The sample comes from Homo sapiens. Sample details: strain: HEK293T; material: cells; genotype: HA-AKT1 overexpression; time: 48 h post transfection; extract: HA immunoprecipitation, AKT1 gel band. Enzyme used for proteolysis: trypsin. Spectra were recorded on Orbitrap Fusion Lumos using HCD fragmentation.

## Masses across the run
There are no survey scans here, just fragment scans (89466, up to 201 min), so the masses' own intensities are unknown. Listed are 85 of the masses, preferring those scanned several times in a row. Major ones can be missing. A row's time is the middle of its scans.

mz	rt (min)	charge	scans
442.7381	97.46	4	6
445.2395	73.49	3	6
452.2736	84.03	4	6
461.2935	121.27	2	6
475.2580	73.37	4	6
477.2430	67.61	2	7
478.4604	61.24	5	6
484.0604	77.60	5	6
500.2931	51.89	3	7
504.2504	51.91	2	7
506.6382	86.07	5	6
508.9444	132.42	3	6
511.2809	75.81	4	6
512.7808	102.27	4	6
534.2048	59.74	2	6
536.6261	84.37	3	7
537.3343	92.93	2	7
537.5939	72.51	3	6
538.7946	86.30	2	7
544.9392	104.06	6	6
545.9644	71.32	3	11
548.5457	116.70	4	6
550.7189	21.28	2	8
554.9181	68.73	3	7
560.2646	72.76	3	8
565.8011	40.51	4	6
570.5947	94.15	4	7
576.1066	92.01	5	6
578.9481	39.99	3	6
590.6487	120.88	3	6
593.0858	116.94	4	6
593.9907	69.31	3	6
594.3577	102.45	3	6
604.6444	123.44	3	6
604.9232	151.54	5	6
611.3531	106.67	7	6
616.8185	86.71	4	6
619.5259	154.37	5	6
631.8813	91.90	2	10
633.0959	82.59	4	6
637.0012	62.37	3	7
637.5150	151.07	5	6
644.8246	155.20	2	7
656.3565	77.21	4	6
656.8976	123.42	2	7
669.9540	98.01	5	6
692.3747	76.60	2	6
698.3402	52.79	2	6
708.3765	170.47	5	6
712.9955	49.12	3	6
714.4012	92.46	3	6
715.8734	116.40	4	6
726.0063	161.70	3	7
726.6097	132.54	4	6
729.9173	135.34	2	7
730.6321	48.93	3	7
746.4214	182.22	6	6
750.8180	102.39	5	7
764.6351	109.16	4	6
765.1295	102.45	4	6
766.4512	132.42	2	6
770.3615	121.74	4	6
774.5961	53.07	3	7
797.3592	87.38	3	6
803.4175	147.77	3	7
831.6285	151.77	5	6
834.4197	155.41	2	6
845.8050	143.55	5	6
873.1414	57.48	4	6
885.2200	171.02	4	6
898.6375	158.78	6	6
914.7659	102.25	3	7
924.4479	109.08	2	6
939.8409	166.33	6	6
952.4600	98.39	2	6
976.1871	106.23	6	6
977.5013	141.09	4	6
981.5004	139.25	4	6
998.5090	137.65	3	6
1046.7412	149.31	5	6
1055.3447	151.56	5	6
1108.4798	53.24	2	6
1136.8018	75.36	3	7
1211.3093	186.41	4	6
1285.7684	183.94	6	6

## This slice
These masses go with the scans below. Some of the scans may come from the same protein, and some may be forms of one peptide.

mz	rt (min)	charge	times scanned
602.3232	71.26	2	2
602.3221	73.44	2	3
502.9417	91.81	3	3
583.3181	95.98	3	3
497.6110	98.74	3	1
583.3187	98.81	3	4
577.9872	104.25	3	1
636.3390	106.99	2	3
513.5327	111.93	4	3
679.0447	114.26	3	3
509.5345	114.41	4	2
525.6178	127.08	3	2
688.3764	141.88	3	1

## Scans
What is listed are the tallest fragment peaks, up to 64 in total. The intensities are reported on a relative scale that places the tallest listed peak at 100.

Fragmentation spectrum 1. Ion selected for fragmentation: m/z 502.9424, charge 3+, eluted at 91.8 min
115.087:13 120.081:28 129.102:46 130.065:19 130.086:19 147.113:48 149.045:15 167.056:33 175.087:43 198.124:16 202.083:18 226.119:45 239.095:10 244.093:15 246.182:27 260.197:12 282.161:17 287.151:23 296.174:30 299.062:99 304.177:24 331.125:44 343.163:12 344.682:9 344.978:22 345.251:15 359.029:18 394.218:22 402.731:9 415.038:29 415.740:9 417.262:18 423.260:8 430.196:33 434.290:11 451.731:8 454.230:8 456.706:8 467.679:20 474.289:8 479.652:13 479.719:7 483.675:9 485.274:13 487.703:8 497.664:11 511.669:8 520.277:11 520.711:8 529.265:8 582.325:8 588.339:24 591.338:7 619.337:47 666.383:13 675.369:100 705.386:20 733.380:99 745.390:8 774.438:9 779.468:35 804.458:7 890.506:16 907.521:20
Ions assigned:
147.113 y_1 +K
246.182 y_2 +V
345.251 y_3 +V
474.289 y_4 +E
588.339 y_5 +N
675.369 y_6 +S
774.438 y_7 +V
304.177 b_2 +FR
417.262 b_3 +L
619.337 b_4 +W(+15.99)
733.380 b_5 +N
129.102 y_1-H2O
130.086 y_1-NH3
287.151 b_2-NH3
451.731 b_7-NH3^2
591.338 a_4
705.386 a_5
331.125 int. SNE
343.163 int. NEV
430.196 int. VSNE
120.081 Imm-F
Best hit: FRLW(+15.99)NVSNEVVK, 0.90
Protein: GATOR2 complex protein WDR24 (WDR24, Q96S15)

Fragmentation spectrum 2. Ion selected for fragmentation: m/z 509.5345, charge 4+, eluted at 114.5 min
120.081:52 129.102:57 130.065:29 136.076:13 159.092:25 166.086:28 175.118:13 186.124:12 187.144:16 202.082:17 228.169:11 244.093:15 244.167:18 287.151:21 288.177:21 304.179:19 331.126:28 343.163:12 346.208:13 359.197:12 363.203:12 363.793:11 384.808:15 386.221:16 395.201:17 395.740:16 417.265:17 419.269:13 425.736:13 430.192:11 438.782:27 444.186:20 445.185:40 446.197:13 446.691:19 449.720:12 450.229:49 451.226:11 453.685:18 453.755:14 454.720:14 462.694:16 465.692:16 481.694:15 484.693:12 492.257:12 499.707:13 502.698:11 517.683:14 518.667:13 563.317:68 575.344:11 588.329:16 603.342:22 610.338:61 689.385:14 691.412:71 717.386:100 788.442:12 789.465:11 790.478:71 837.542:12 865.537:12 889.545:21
Ions assigned:
175.118 y_1 +R
363.203 y_3 +TS
450.229 y_4 +S
563.317 y_5 +L
691.412 y_6 +K
346.208 y_6^2
790.478 y_7 +V
395.740 y_7^2
889.545 y_8 +V
610.338 y_11^2 +SNE
304.179 b_2 +FR
417.265 b_3 +L
603.342 b_4 +W
717.386 b_5 +N
359.197 b_5^2
287.151 b_2-NH3
575.344 a_4
202.082 int. SN
228.169 int. VK
244.093 int. NE
331.126 int. SNE
343.163 int. NEV
430.192 int. VSNE
120.081 Imm-F
159.092 Imm-W
Best hit: FRLWNVSNEVVKLSTSR, 0.99
Protein: GATOR2 complex protein WDR24 (WDR24, Q96S15)

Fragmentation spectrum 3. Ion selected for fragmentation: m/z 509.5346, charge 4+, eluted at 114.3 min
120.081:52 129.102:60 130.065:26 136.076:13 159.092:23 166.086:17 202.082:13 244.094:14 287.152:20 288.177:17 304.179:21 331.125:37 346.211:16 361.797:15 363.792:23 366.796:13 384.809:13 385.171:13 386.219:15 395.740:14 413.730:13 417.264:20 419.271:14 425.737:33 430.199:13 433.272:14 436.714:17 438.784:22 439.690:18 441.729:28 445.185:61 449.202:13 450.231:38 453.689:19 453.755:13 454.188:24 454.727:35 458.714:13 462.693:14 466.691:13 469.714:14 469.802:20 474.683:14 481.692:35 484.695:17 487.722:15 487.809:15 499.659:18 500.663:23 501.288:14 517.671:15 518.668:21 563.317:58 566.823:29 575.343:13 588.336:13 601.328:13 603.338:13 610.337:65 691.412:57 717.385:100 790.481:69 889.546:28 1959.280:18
Same precursor as scan 2 and at about the same time. Shared peaks include scan 2's y_4, y_5, y_6, y_6^2, y_7, y_7^2, y_8 and y_11^2.
Ions assigned:
450.231 y_4
563.317 y_5 +L
691.412 y_6 +K
346.211 y_6^2
790.481 y_7 +V
395.740 y_7^2
889.546 y_8 +V
566.823 y_10^2 +NE
610.337 y_11^2 +S
304.179 b_2 +FR
417.264 b_3 +L
603.338 b_4 +W
717.385 b_5 +N
501.288 y_9-NH3^2
601.328 y_11-H2O^2
287.152 b_2-NH3
575.343 a_4
202.082 int. SN
244.094 int. NE
331.125 int. SNE
120.081 Imm-F
159.092 Imm-W
Best hit: FRLWNVSNEVVKLSTSR, 0.99
Protein: GATOR2 complex protein WDR24 (WDR24, Q96S15)

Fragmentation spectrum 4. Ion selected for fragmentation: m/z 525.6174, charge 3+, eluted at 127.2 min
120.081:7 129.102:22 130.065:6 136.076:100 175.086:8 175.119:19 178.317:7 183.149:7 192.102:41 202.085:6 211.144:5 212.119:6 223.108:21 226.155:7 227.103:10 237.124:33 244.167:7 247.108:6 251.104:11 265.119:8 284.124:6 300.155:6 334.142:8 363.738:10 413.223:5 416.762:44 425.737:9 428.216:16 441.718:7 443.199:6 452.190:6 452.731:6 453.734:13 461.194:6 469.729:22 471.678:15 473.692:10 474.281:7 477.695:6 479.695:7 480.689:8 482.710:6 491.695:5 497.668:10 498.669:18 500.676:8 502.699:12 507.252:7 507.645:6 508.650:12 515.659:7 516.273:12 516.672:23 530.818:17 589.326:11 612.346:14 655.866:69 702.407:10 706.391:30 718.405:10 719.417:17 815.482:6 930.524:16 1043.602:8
Ions assigned:
175.119 y_1 +R
416.762 y_6^2
474.281 y_7^2 +D
530.818 y_8^2 +I
612.346 y_9^2 +Y
655.866 y_10^2 +S
706.391 y_11^2 +T
265.119 b_2 +YT
589.326 y_4-NH3
702.407 y_5-NH3
815.482 y_6-NH3
930.524 y_7-NH3
1043.602 y_8-NH3
247.108 b_2-H2O
334.142 b_3-H2O
237.124 a_2
223.108 int. SY-CO
251.104 int. SY
120.081 Imm-F
136.076 Imm-Y
Best hit: YTSYIDLLQRFR, 0.99
Protein: GATOR2 complex protein WDR24 (WDR24, Q96S15)

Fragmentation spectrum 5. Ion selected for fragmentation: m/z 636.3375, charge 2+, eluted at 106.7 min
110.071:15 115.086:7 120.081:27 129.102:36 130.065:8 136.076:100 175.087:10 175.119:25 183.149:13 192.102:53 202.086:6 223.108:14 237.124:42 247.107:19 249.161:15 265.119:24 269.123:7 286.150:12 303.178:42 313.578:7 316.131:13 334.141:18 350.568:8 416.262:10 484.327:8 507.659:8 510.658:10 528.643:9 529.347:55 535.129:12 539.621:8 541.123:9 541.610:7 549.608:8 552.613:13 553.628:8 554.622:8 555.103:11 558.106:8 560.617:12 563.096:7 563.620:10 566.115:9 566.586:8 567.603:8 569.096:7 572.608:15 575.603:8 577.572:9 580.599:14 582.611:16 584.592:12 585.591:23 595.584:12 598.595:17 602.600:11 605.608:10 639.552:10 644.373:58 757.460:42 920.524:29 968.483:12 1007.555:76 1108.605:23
Ions assigned:
175.119 y_1 +R
303.178 y_2 +Q
416.262 y_3 +L
529.347 y_4 +L
644.373 y_5 +D
757.460 y_6 +I
920.524 y_7 +Y
1007.555 y_8 +S
1108.605 y_9 +T
265.119 b_2 +YT
286.150 y_2-NH3
247.107 b_2-H2O
334.141 b_3-H2O
237.124 a_2
136.076 Imm-Y
Best hit: YTSYIDLLQR, 0.99
Protein: GATOR2 complex protein WDR24 (WDR24, Q96S15)

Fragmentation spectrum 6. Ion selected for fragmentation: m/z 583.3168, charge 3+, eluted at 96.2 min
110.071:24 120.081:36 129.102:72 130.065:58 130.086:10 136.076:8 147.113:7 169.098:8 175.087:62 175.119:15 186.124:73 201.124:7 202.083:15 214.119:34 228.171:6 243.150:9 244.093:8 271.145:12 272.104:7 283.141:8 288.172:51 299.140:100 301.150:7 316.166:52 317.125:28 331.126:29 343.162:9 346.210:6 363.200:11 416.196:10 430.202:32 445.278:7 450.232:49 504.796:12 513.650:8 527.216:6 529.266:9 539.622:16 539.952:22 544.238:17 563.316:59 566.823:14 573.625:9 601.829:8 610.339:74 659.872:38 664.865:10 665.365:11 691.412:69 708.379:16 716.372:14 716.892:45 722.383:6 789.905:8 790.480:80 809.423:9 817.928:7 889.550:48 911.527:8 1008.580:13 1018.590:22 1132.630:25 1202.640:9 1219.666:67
Relative to scan 2, the neutral mass is about 287.18 Da lighter. Recurring here: scan 2's y_3, y_4, y_5, y_6, y_6^2, y_7, y_8 and y_11^2. Moved by the same mass: that scan's b_4 to 316.166 (b_2 here).
Ions assigned:
175.119 y_1 +R
363.200 y_3 +TS
450.232 y_4 +S
563.316 y_5 +L
691.412 y_6 +K
346.210 y_6^2
790.480 y_7 +V
889.550 y_8 +V
445.278 y_8^2
1018.590 y_9 +E
1132.630 y_10 +N
566.823 y_10^2
1219.666 y_11 +S
610.339 y_11^2
659.872 y_12^2 +V
716.892 y_13^2 +N
817.928 y_14^2 +W(+15.99)
316.166 b_2 +LW(+15.99)
1202.640 y_11-NH3
601.829 y_11-NH3^2
708.379 y_13-NH3^2
809.423 y_14-NH3^2
288.172 a_2
186.124 int. NV-CO
201.124 int. LS
202.083 int. SN
214.119 int. NV
228.171 int. VK
244.093 int. NE
283.141 int. NVS-H2O
301.150 int. NVS
317.125 int. W(+15.99)N
331.126 int. SNE
343.162 int. NEV
416.196 int. W(+15.99)NV
Best hit: LW(+15.99)NVSNEVVKLSTSR, 0.90
Protein: GATOR2 complex protein WDR24 (WDR24, Q96S15)

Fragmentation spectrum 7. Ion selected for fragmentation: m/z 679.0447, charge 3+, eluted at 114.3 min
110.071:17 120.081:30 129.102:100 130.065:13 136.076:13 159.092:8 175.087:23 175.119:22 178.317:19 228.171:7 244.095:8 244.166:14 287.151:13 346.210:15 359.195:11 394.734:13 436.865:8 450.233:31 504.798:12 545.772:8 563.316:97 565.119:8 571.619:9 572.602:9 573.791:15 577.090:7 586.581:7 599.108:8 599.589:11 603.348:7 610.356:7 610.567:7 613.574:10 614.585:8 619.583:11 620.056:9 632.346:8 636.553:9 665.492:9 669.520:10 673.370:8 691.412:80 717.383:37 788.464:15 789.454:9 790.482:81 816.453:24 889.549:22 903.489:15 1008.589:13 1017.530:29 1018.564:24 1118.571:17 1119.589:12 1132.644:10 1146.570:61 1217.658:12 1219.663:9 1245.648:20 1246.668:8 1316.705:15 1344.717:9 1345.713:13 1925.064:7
The same neutral mass as scan 3, in a different charge state and at about the same time. Shared peaks include scan 3's b_4, b_5, y_4, y_5, y_6, y_6^2, y_7 and y_8.
Ions assigned:
175.119 y_1 +R
450.233 y_4 +STS
563.316 y_5 +L
691.412 y_6 +K
346.210 y_6^2
790.482 y_7 +V
889.549 y_8 +V
1132.644 y_10 +NE
1219.663 y_11 +S
603.348 b_4
717.383 b_5 +N
359.195 b_5^2
816.453 b_6 +V
903.489 b_7 +S
1017.530 b_8 +N
1146.570 b_9 +E
573.791 b_9^2
1245.648 b_10 +V
1344.717 b_11 +V
287.151 b_2-NH3
788.464 a_6
1118.571 a_9
673.370 parent-NH3^3
228.171 int. VK
244.095 int. NE
120.081 Imm-F
159.092 Imm-W
1345.713 b_11 isotope
Best hit: FRLWNVSNEVVKLSTSR, 0.99
Protein: GATOR2 complex protein WDR24 (WDR24, Q96S15)

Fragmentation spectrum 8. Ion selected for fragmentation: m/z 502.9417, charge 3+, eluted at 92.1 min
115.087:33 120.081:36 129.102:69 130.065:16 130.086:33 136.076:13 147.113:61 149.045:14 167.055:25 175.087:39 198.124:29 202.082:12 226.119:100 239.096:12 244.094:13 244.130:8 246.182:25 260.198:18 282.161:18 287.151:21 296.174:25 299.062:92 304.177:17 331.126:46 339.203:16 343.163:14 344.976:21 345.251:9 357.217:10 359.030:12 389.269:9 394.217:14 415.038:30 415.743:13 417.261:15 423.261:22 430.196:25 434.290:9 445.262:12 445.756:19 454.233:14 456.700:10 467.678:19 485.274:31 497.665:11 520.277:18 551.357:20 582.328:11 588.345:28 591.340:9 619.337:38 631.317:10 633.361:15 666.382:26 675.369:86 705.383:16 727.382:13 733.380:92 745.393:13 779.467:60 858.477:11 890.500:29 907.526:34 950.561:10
The same precursor as scan 1 and at about the same time. The peaks in common include scan 1's b_2, b_3, b_4, b_5, y_1, y_2, y_3 and y_6.
Ions assigned:
147.113 y_1 +K
246.182 y_2 +V
345.251 y_3 +V
675.369 y_6 +SNE
304.177 b_2 +FR
417.261 b_3 +L
619.337 b_4 +W(+15.99)
733.380 b_5 +N
631.317 b_10^2
129.102 y_1-H2O
130.086 y_1-NH3
287.151 b_2-NH3
389.269 a_3
591.340 a_4
705.383 a_5
331.126 int. SNE
343.163 int. NEV
430.196 int. VSNE
120.081 Imm-F
Best hit: FRLW(+15.99)NVSNEVVK, 0.90
Protein: GATOR2 complex protein WDR24 (WDR24, Q96S15)

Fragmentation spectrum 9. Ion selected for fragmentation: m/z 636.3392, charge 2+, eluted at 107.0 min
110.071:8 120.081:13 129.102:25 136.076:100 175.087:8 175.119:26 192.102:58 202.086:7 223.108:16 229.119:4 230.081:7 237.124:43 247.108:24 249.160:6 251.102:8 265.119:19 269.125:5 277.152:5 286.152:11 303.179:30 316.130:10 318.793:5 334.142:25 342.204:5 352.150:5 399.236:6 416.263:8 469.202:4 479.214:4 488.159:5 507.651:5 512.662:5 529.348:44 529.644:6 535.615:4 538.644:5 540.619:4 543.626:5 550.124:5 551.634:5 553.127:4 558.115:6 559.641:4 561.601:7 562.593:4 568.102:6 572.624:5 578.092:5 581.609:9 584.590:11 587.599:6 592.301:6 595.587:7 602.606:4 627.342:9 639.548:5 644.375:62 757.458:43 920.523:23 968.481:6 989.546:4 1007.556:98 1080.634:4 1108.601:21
Same precursor as scan 5 and at about the same time. The peaks in common include scan 5's y_2, y_3, y_4, y_5, y_6, y_7, y_8 and y_9.
Ions assigned:
175.119 y_1 +R
303.179 y_2 +Q
416.263 y_3 +L
529.348 y_4 +L
644.375 y_5 +D
757.458 y_6 +I
920.523 y_7 +Y
1007.556 y_8 +S
1108.601 y_9 +T
265.119 b_2 +YT
352.150 b_3 +S
286.152 y_2-NH3
399.236 y_3-NH3
627.342 y_5-NH3
989.546 y_8-H2O
247.108 b_2-H2O
334.142 b_3-H2O
237.124 a_2
223.108 int. SY-CO
229.119 int. ID
251.102 int. SY
342.204 int. IDL
479.214 int. SYID
136.076 Imm-Y
Best hit: YTSYIDLLQR, 0.99
Protein: GATOR2 complex protein WDR24 (WDR24, Q96S15)

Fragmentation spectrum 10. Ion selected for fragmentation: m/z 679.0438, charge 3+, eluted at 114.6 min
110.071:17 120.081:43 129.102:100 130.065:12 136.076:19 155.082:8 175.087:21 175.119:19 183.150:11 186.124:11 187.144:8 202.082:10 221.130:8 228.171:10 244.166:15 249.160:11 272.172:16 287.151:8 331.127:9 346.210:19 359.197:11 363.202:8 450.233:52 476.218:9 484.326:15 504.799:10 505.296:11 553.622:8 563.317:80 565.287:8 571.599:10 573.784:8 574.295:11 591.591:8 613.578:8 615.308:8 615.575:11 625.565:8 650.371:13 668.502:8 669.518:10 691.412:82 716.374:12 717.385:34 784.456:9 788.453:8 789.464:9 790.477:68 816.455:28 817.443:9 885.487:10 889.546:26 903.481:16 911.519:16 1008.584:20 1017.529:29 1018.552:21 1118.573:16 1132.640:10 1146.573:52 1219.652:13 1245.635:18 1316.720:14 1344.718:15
The same neutral mass as scan 3, in a different charge state and at about the same time. Shared peaks include that scan's b_5, y_4, y_5, y_6, y_6^2, y_7 and y_8.
Ions assigned:
175.119 y_1 +R
363.202 y_3 +TS
450.233 y_4 +S
563.317 y_5 +L
691.412 y_6 +K
346.210 y_6^2
790.477 y_7 +V
889.546 y_8 +V
1132.640 y_10 +NE
1219.652 y_11 +S
717.385 b_5
359.197 b_5^2
816.455 b_6 +V
903.481 b_7 +S
1017.529 b_8 +N
1146.573 b_9 +E
573.784 b_9^2
1245.635 b_10 +V
1344.718 b_11 +V
287.151 b_2-NH3
885.487 b_7-H2O
784.456 b_13-H2O^2
1118.573 a_9
1316.720 a_11
202.082 int. SN
228.171 int. VK
331.127 int. SNE
120.081 Imm-F
Best hit: FRLWNVSNEVVKLSTSR, 0.99
Protein: GATOR2 complex protein WDR24 (WDR24, Q96S15)

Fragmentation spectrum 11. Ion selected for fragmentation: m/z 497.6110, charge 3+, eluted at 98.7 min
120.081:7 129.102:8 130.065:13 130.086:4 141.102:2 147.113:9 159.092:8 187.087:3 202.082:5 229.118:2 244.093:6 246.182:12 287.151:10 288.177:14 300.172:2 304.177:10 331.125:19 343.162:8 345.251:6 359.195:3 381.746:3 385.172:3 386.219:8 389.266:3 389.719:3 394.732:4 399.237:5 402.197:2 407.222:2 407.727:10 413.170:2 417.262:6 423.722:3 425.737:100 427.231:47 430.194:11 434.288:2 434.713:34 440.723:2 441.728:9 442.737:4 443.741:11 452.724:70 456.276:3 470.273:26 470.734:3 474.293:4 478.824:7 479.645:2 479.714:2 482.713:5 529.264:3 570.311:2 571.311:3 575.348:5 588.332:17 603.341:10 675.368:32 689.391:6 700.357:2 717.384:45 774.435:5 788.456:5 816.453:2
Relative to scan 8, the neutral mass is about 15.99 Da lighter. The peaks in common include scan 8's b_2, b_3, y_1, y_2, y_3 and y_6. Moved by the same mass: scan 8's b_4 to 603.341, b_5 to 717.384.
Ions assigned:
147.113 y_1 +K
246.182 y_2 +V
345.251 y_3 +V
474.293 y_4 +E
588.332 y_5 +N
675.368 y_6 +S
774.435 y_7 +V
304.177 b_2 +FR
417.262 b_3 +L
603.341 b_4 +W
717.384 b_5 +N
359.195 b_5^2
816.453 b_6 +V
129.102 y_1-H2O
130.086 y_1-NH3
571.311 y_5-NH3
287.151 b_2-NH3
700.357 b_5-NH3
389.266 a_3
575.348 a_4
689.391 a_5
788.456 a_6
331.125 int. SNE
343.162 int. NEV
430.194 int. VSNE
570.311 int. RLWN
120.081 Imm-F
159.092 Imm-W
Best hit: FRLWNVSNEVVK, 0.99
Protein: GATOR2 complex protein WDR24 (WDR24, Q96S15)

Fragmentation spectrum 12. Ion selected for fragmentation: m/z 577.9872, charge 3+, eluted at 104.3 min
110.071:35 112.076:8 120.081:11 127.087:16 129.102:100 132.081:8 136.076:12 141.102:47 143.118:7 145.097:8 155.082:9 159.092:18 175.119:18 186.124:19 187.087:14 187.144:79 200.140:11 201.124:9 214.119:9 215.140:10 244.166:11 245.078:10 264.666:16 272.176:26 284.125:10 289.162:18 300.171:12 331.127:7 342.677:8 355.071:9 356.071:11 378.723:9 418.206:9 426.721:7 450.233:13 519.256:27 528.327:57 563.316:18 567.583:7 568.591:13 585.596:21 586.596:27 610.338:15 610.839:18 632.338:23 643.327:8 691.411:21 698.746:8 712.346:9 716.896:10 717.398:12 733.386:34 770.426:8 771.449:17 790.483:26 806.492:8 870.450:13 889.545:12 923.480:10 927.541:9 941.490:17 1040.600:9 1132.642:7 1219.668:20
Against scan 6, this peptide measures about 15.99 Da lighter. Shared peaks include scan 6's y_5, y_6, y_7, y_8, y_10, y_11, y_11^2 and y_13^2. Moved by the same mass: scan 6's b_2 to 300.171.
Ions assigned:
175.119 y_1 +R
450.233 y_4 +STS
563.316 y_5 +L
691.411 y_6 +K
790.483 y_7 +V
889.545 y_8 +V
1132.642 y_10 +NE
1219.668 y_11 +S
610.338 y_11^2
716.896 y_13^2 +NV
300.171 b_2 +LW
770.426 b_14-H2O^2
272.176 a_2
331.127 int. SNE
159.092 Imm-W
610.839 y_11^2 isotope
717.398 y_13^2 isotope
Best hit: LWNVSNEVVKLSTSR, 0.99
Protein: GATOR2 complex protein WDR24 (WDR24, Q96S15)

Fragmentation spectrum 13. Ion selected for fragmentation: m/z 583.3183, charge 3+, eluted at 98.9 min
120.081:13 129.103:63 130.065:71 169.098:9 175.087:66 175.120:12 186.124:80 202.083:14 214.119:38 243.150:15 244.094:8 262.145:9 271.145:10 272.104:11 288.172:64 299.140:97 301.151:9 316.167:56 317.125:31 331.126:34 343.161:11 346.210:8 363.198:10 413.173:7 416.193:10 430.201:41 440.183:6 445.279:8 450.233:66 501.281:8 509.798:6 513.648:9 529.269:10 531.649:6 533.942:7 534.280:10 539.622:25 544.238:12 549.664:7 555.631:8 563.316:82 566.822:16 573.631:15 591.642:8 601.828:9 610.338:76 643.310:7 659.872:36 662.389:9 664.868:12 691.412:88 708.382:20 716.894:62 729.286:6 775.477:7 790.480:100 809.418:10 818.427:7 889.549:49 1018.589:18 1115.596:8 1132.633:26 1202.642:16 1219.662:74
The same precursor as scan 6, but 3 min later. Recurring here: that scan's y_8^2, y_9, y_10, y_10^2, y_11, y_11^2, y_12^2 and y_13^2.
Ions assigned:
175.120 y_1 +R
363.198 y_3 +TS
450.233 y_4 +S
563.316 y_5 +L
691.412 y_6 +K
346.210 y_6^2
790.480 y_7 +V
889.549 y_8 +V
445.279 y_8^2
1018.589 y_9 +E
509.798 y_9^2
1132.633 y_10 +N
566.822 y_10^2
1219.662 y_11 +S
610.338 y_11^2
659.872 y_12^2 +V
716.894 y_13^2 +N
316.167 b_2 +LW(+15.99)
1202.642 y_11-NH3
601.828 y_11-NH3^2
708.382 y_13-NH3^2
809.418 y_14-NH3^2
288.172 a_2
186.124 int. NV-CO
202.083 int. SN
214.119 int. NV
244.094 int. NE
301.151 int. NVS
317.125 int. W(+15.99)N
331.126 int. SNE
343.161 int. NEV
416.193 int. W(+15.99)NV
Best hit: LW(+15.99)NVSNEVVKLSTSR, 0.75
Protein: GATOR2 complex protein WDR24 (WDR24, Q96S15), if the peptide is right

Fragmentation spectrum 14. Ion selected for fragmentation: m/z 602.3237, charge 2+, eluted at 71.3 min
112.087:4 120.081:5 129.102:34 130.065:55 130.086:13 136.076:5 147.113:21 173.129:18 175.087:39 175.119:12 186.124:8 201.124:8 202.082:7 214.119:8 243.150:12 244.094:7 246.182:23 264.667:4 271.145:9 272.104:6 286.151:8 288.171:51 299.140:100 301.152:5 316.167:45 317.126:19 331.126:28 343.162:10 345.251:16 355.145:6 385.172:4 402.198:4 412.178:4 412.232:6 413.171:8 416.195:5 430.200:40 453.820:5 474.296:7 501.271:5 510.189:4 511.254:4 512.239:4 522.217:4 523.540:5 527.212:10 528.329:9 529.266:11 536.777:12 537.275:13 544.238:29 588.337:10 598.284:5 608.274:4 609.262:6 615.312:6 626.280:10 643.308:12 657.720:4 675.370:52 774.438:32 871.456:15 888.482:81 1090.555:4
Relative to scan 8, the neutral mass is about 303.17 Da lighter. Shared peaks include that scan's y_1, y_2, y_3 and y_6. Moved by the same mass: that scan's b_4 to 316.167 (b_2 here).
Ions assigned:
147.113 y_1 +K
246.182 y_2 +V
345.251 y_3 +V
474.296 y_4 +E
588.337 y_5 +N
675.370 y_6 +S
774.438 y_7 +V
888.482 y_8 +N
1090.555 y_9 +W(+15.99)
316.167 b_2 +LW(+15.99)
129.102 y_1-H2O
130.086 y_1-NH3
871.456 y_8-NH3
536.777 y_9-H2O^2
288.171 a_2
186.124 int. NV-CO
202.082 int. SN
214.119 int. NV
244.094 int. NE
301.152 int. NVS
317.126 int. W(+15.99)N
331.126 int. SNE
343.162 int. NEV
416.195 int. W(+15.99)NV
537.275 y_9-H2O^2 isotope
Best hit: LW(+15.99)NVSNEVVK, 0.90
Protein: GATOR2 complex protein WDR24 (WDR24, Q96S15)

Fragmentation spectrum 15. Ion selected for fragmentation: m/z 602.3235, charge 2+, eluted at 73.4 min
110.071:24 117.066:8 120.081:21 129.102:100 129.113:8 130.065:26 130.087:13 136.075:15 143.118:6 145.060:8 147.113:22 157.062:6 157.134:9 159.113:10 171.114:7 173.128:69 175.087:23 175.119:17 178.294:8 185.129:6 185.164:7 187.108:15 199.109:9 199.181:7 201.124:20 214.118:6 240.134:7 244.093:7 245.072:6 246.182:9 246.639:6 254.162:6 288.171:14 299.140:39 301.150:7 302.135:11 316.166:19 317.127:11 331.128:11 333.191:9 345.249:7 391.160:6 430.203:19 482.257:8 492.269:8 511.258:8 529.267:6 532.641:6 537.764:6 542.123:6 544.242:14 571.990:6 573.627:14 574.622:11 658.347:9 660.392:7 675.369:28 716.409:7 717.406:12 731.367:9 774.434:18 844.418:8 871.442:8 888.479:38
Same precursor as scan 14, but 2 min later. Shared peaks include that scan's b_2, y_1, y_2, y_3, y_6, y_7 and y_8.
Ions assigned:
147.113 y_1 +K
246.182 y_2 +V
345.249 y_3 +V
675.369 y_6 +SNE
774.434 y_7 +V
888.479 y_8 +N
316.166 b_2 +LW(+15.99)
129.102 y_1-H2O
130.087 y_1-NH3
658.347 y_6-NH3
288.171 a_2
301.150 int. NVS
331.128 int. SNE
Best hit: LW(+15.99)NVSNEVVK, 0.75
Protein: GATOR2 complex protein WDR24 (WDR24, Q96S15), if the peptide is right

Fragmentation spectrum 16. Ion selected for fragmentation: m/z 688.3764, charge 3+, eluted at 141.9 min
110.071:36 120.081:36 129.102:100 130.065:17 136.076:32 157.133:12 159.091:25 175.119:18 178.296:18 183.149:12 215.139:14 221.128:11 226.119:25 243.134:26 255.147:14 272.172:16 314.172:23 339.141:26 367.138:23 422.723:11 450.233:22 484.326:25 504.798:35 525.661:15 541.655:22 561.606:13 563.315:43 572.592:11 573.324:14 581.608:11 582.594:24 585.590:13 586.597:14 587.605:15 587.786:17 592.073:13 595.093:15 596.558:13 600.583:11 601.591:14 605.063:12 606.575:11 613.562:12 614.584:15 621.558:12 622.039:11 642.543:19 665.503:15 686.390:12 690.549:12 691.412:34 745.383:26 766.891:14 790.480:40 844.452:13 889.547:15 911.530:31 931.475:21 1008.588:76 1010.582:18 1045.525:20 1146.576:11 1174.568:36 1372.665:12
Ions assigned:
175.119 y_1 +R
450.233 y_4 +STS
563.315 y_5 +L
691.412 y_6 +K
790.480 y_7 +V
889.547 y_8 +V
745.383 b_5
844.452 b_6 +V
422.723 b_6^2
931.475 b_7 +S
1045.525 b_8 +N
1174.568 b_9 +E
587.786 b_9^2
1146.576 a_9
120.081 Imm-F
159.091 Imm-W
Best hit: (+27.99)-FRLWNVSNEVVKLSTSR, 0.40
Protein: GATOR2 complex protein WDR24 (WDR24, Q96S15), if the peptide is right

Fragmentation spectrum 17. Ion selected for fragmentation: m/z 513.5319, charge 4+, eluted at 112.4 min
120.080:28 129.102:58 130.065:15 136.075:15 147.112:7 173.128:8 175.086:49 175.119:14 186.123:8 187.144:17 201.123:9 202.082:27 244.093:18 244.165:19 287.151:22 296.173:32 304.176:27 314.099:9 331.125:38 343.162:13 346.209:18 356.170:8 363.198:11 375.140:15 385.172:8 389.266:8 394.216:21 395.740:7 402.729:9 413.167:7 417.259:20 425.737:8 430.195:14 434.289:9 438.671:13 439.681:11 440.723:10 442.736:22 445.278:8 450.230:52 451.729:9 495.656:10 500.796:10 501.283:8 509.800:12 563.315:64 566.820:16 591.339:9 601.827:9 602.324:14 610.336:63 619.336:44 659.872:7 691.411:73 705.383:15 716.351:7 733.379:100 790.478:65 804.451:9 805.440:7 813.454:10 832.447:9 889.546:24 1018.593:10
Relative to scan 7, this peptide measures about 15.99 Da heavier. Recurring here: that scan's y_1, y_4, y_5, y_6, y_6^2, y_7 and y_8. Shifted by that mass: scan 7's b_4 to 619.336, b_5 to 733.379, b_6 to 832.447.
Ions assigned:
175.119 y_1 +R
363.198 y_3 +TS
450.230 y_4 +S
563.315 y_5 +L
691.411 y_6 +K
346.209 y_6^2
790.478 y_7 +V
395.740 y_7^2
889.546 y_8 +V
445.278 y_8^2
1018.593 y_9 +E
509.800 y_9^2
566.820 y_10^2 +N
610.336 y_11^2 +S
659.872 y_12^2 +V
304.176 b_2 +FR
417.259 b_3 +L
619.336 b_4 +W(+15.99)
733.379 b_5 +N
832.447 b_6 +V
500.796 y_9-H2O^2
501.283 y_9-NH3^2
601.827 y_11-NH3^2
287.151 b_2-NH3
716.351 b_5-NH3
451.729 b_7-NH3^2
389.266 a_3
591.339 a_4
705.383 a_5
804.451 a_6
173.128 int. LS-CO
201.123 int. LS
202.082 int. SN
244.093 int. NE
331.125 int. SNE
343.162 int. NEV
430.195 int. VSNE
120.080 Imm-F
Best hit: FRLW(+15.99)NVSNEVVKLSTSR, 0.90
Protein: GATOR2 complex protein WDR24 (WDR24, Q96S15)

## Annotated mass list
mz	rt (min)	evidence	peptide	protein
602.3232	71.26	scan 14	LW(+15.99)NVSNEVVK	WDR24
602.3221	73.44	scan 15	LW(+15.99)NVSNEVVK (uncertain)	WDR24, if the peptide is right
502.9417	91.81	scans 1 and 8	FRLW(+15.99)NVSNEVVK	WDR24
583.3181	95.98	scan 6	LW(+15.99)NVSNEVVKLSTSR	WDR24
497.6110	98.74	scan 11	FRLWNVSNEVVK	WDR24
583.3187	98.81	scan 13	LW(+15.99)NVSNEVVKLSTSR (uncertain)	WDR24, if the peptide is right
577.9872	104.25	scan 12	LWNVSNEVVKLSTSR	WDR24
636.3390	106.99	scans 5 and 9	YTSYIDLLQR	WDR24
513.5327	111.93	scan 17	FRLW(+15.99)NVSNEVVKLSTSR	WDR24
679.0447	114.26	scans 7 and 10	FRLWNVSNEVVKLSTSR	WDR24
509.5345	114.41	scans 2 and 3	FRLWNVSNEVVKLSTSR	WDR24
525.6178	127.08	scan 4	YTSYIDLLQRFR	WDR24
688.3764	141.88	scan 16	(+27.99)-FRLWNVSNEVVKLSTSR (only a guess)	WDR24, if the peptide is right

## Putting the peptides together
- Scans 1, 2, 3, 4, 5, 6, 7, 8, 9, 10, 11, 12, 14 and 17: 6 peptides of GATOR2 complex protein WDR24 (WDR24, Q96S15). These scans cover residues 677-703 of its 790 residues. Scans 13, 15 and 16 may belong here too.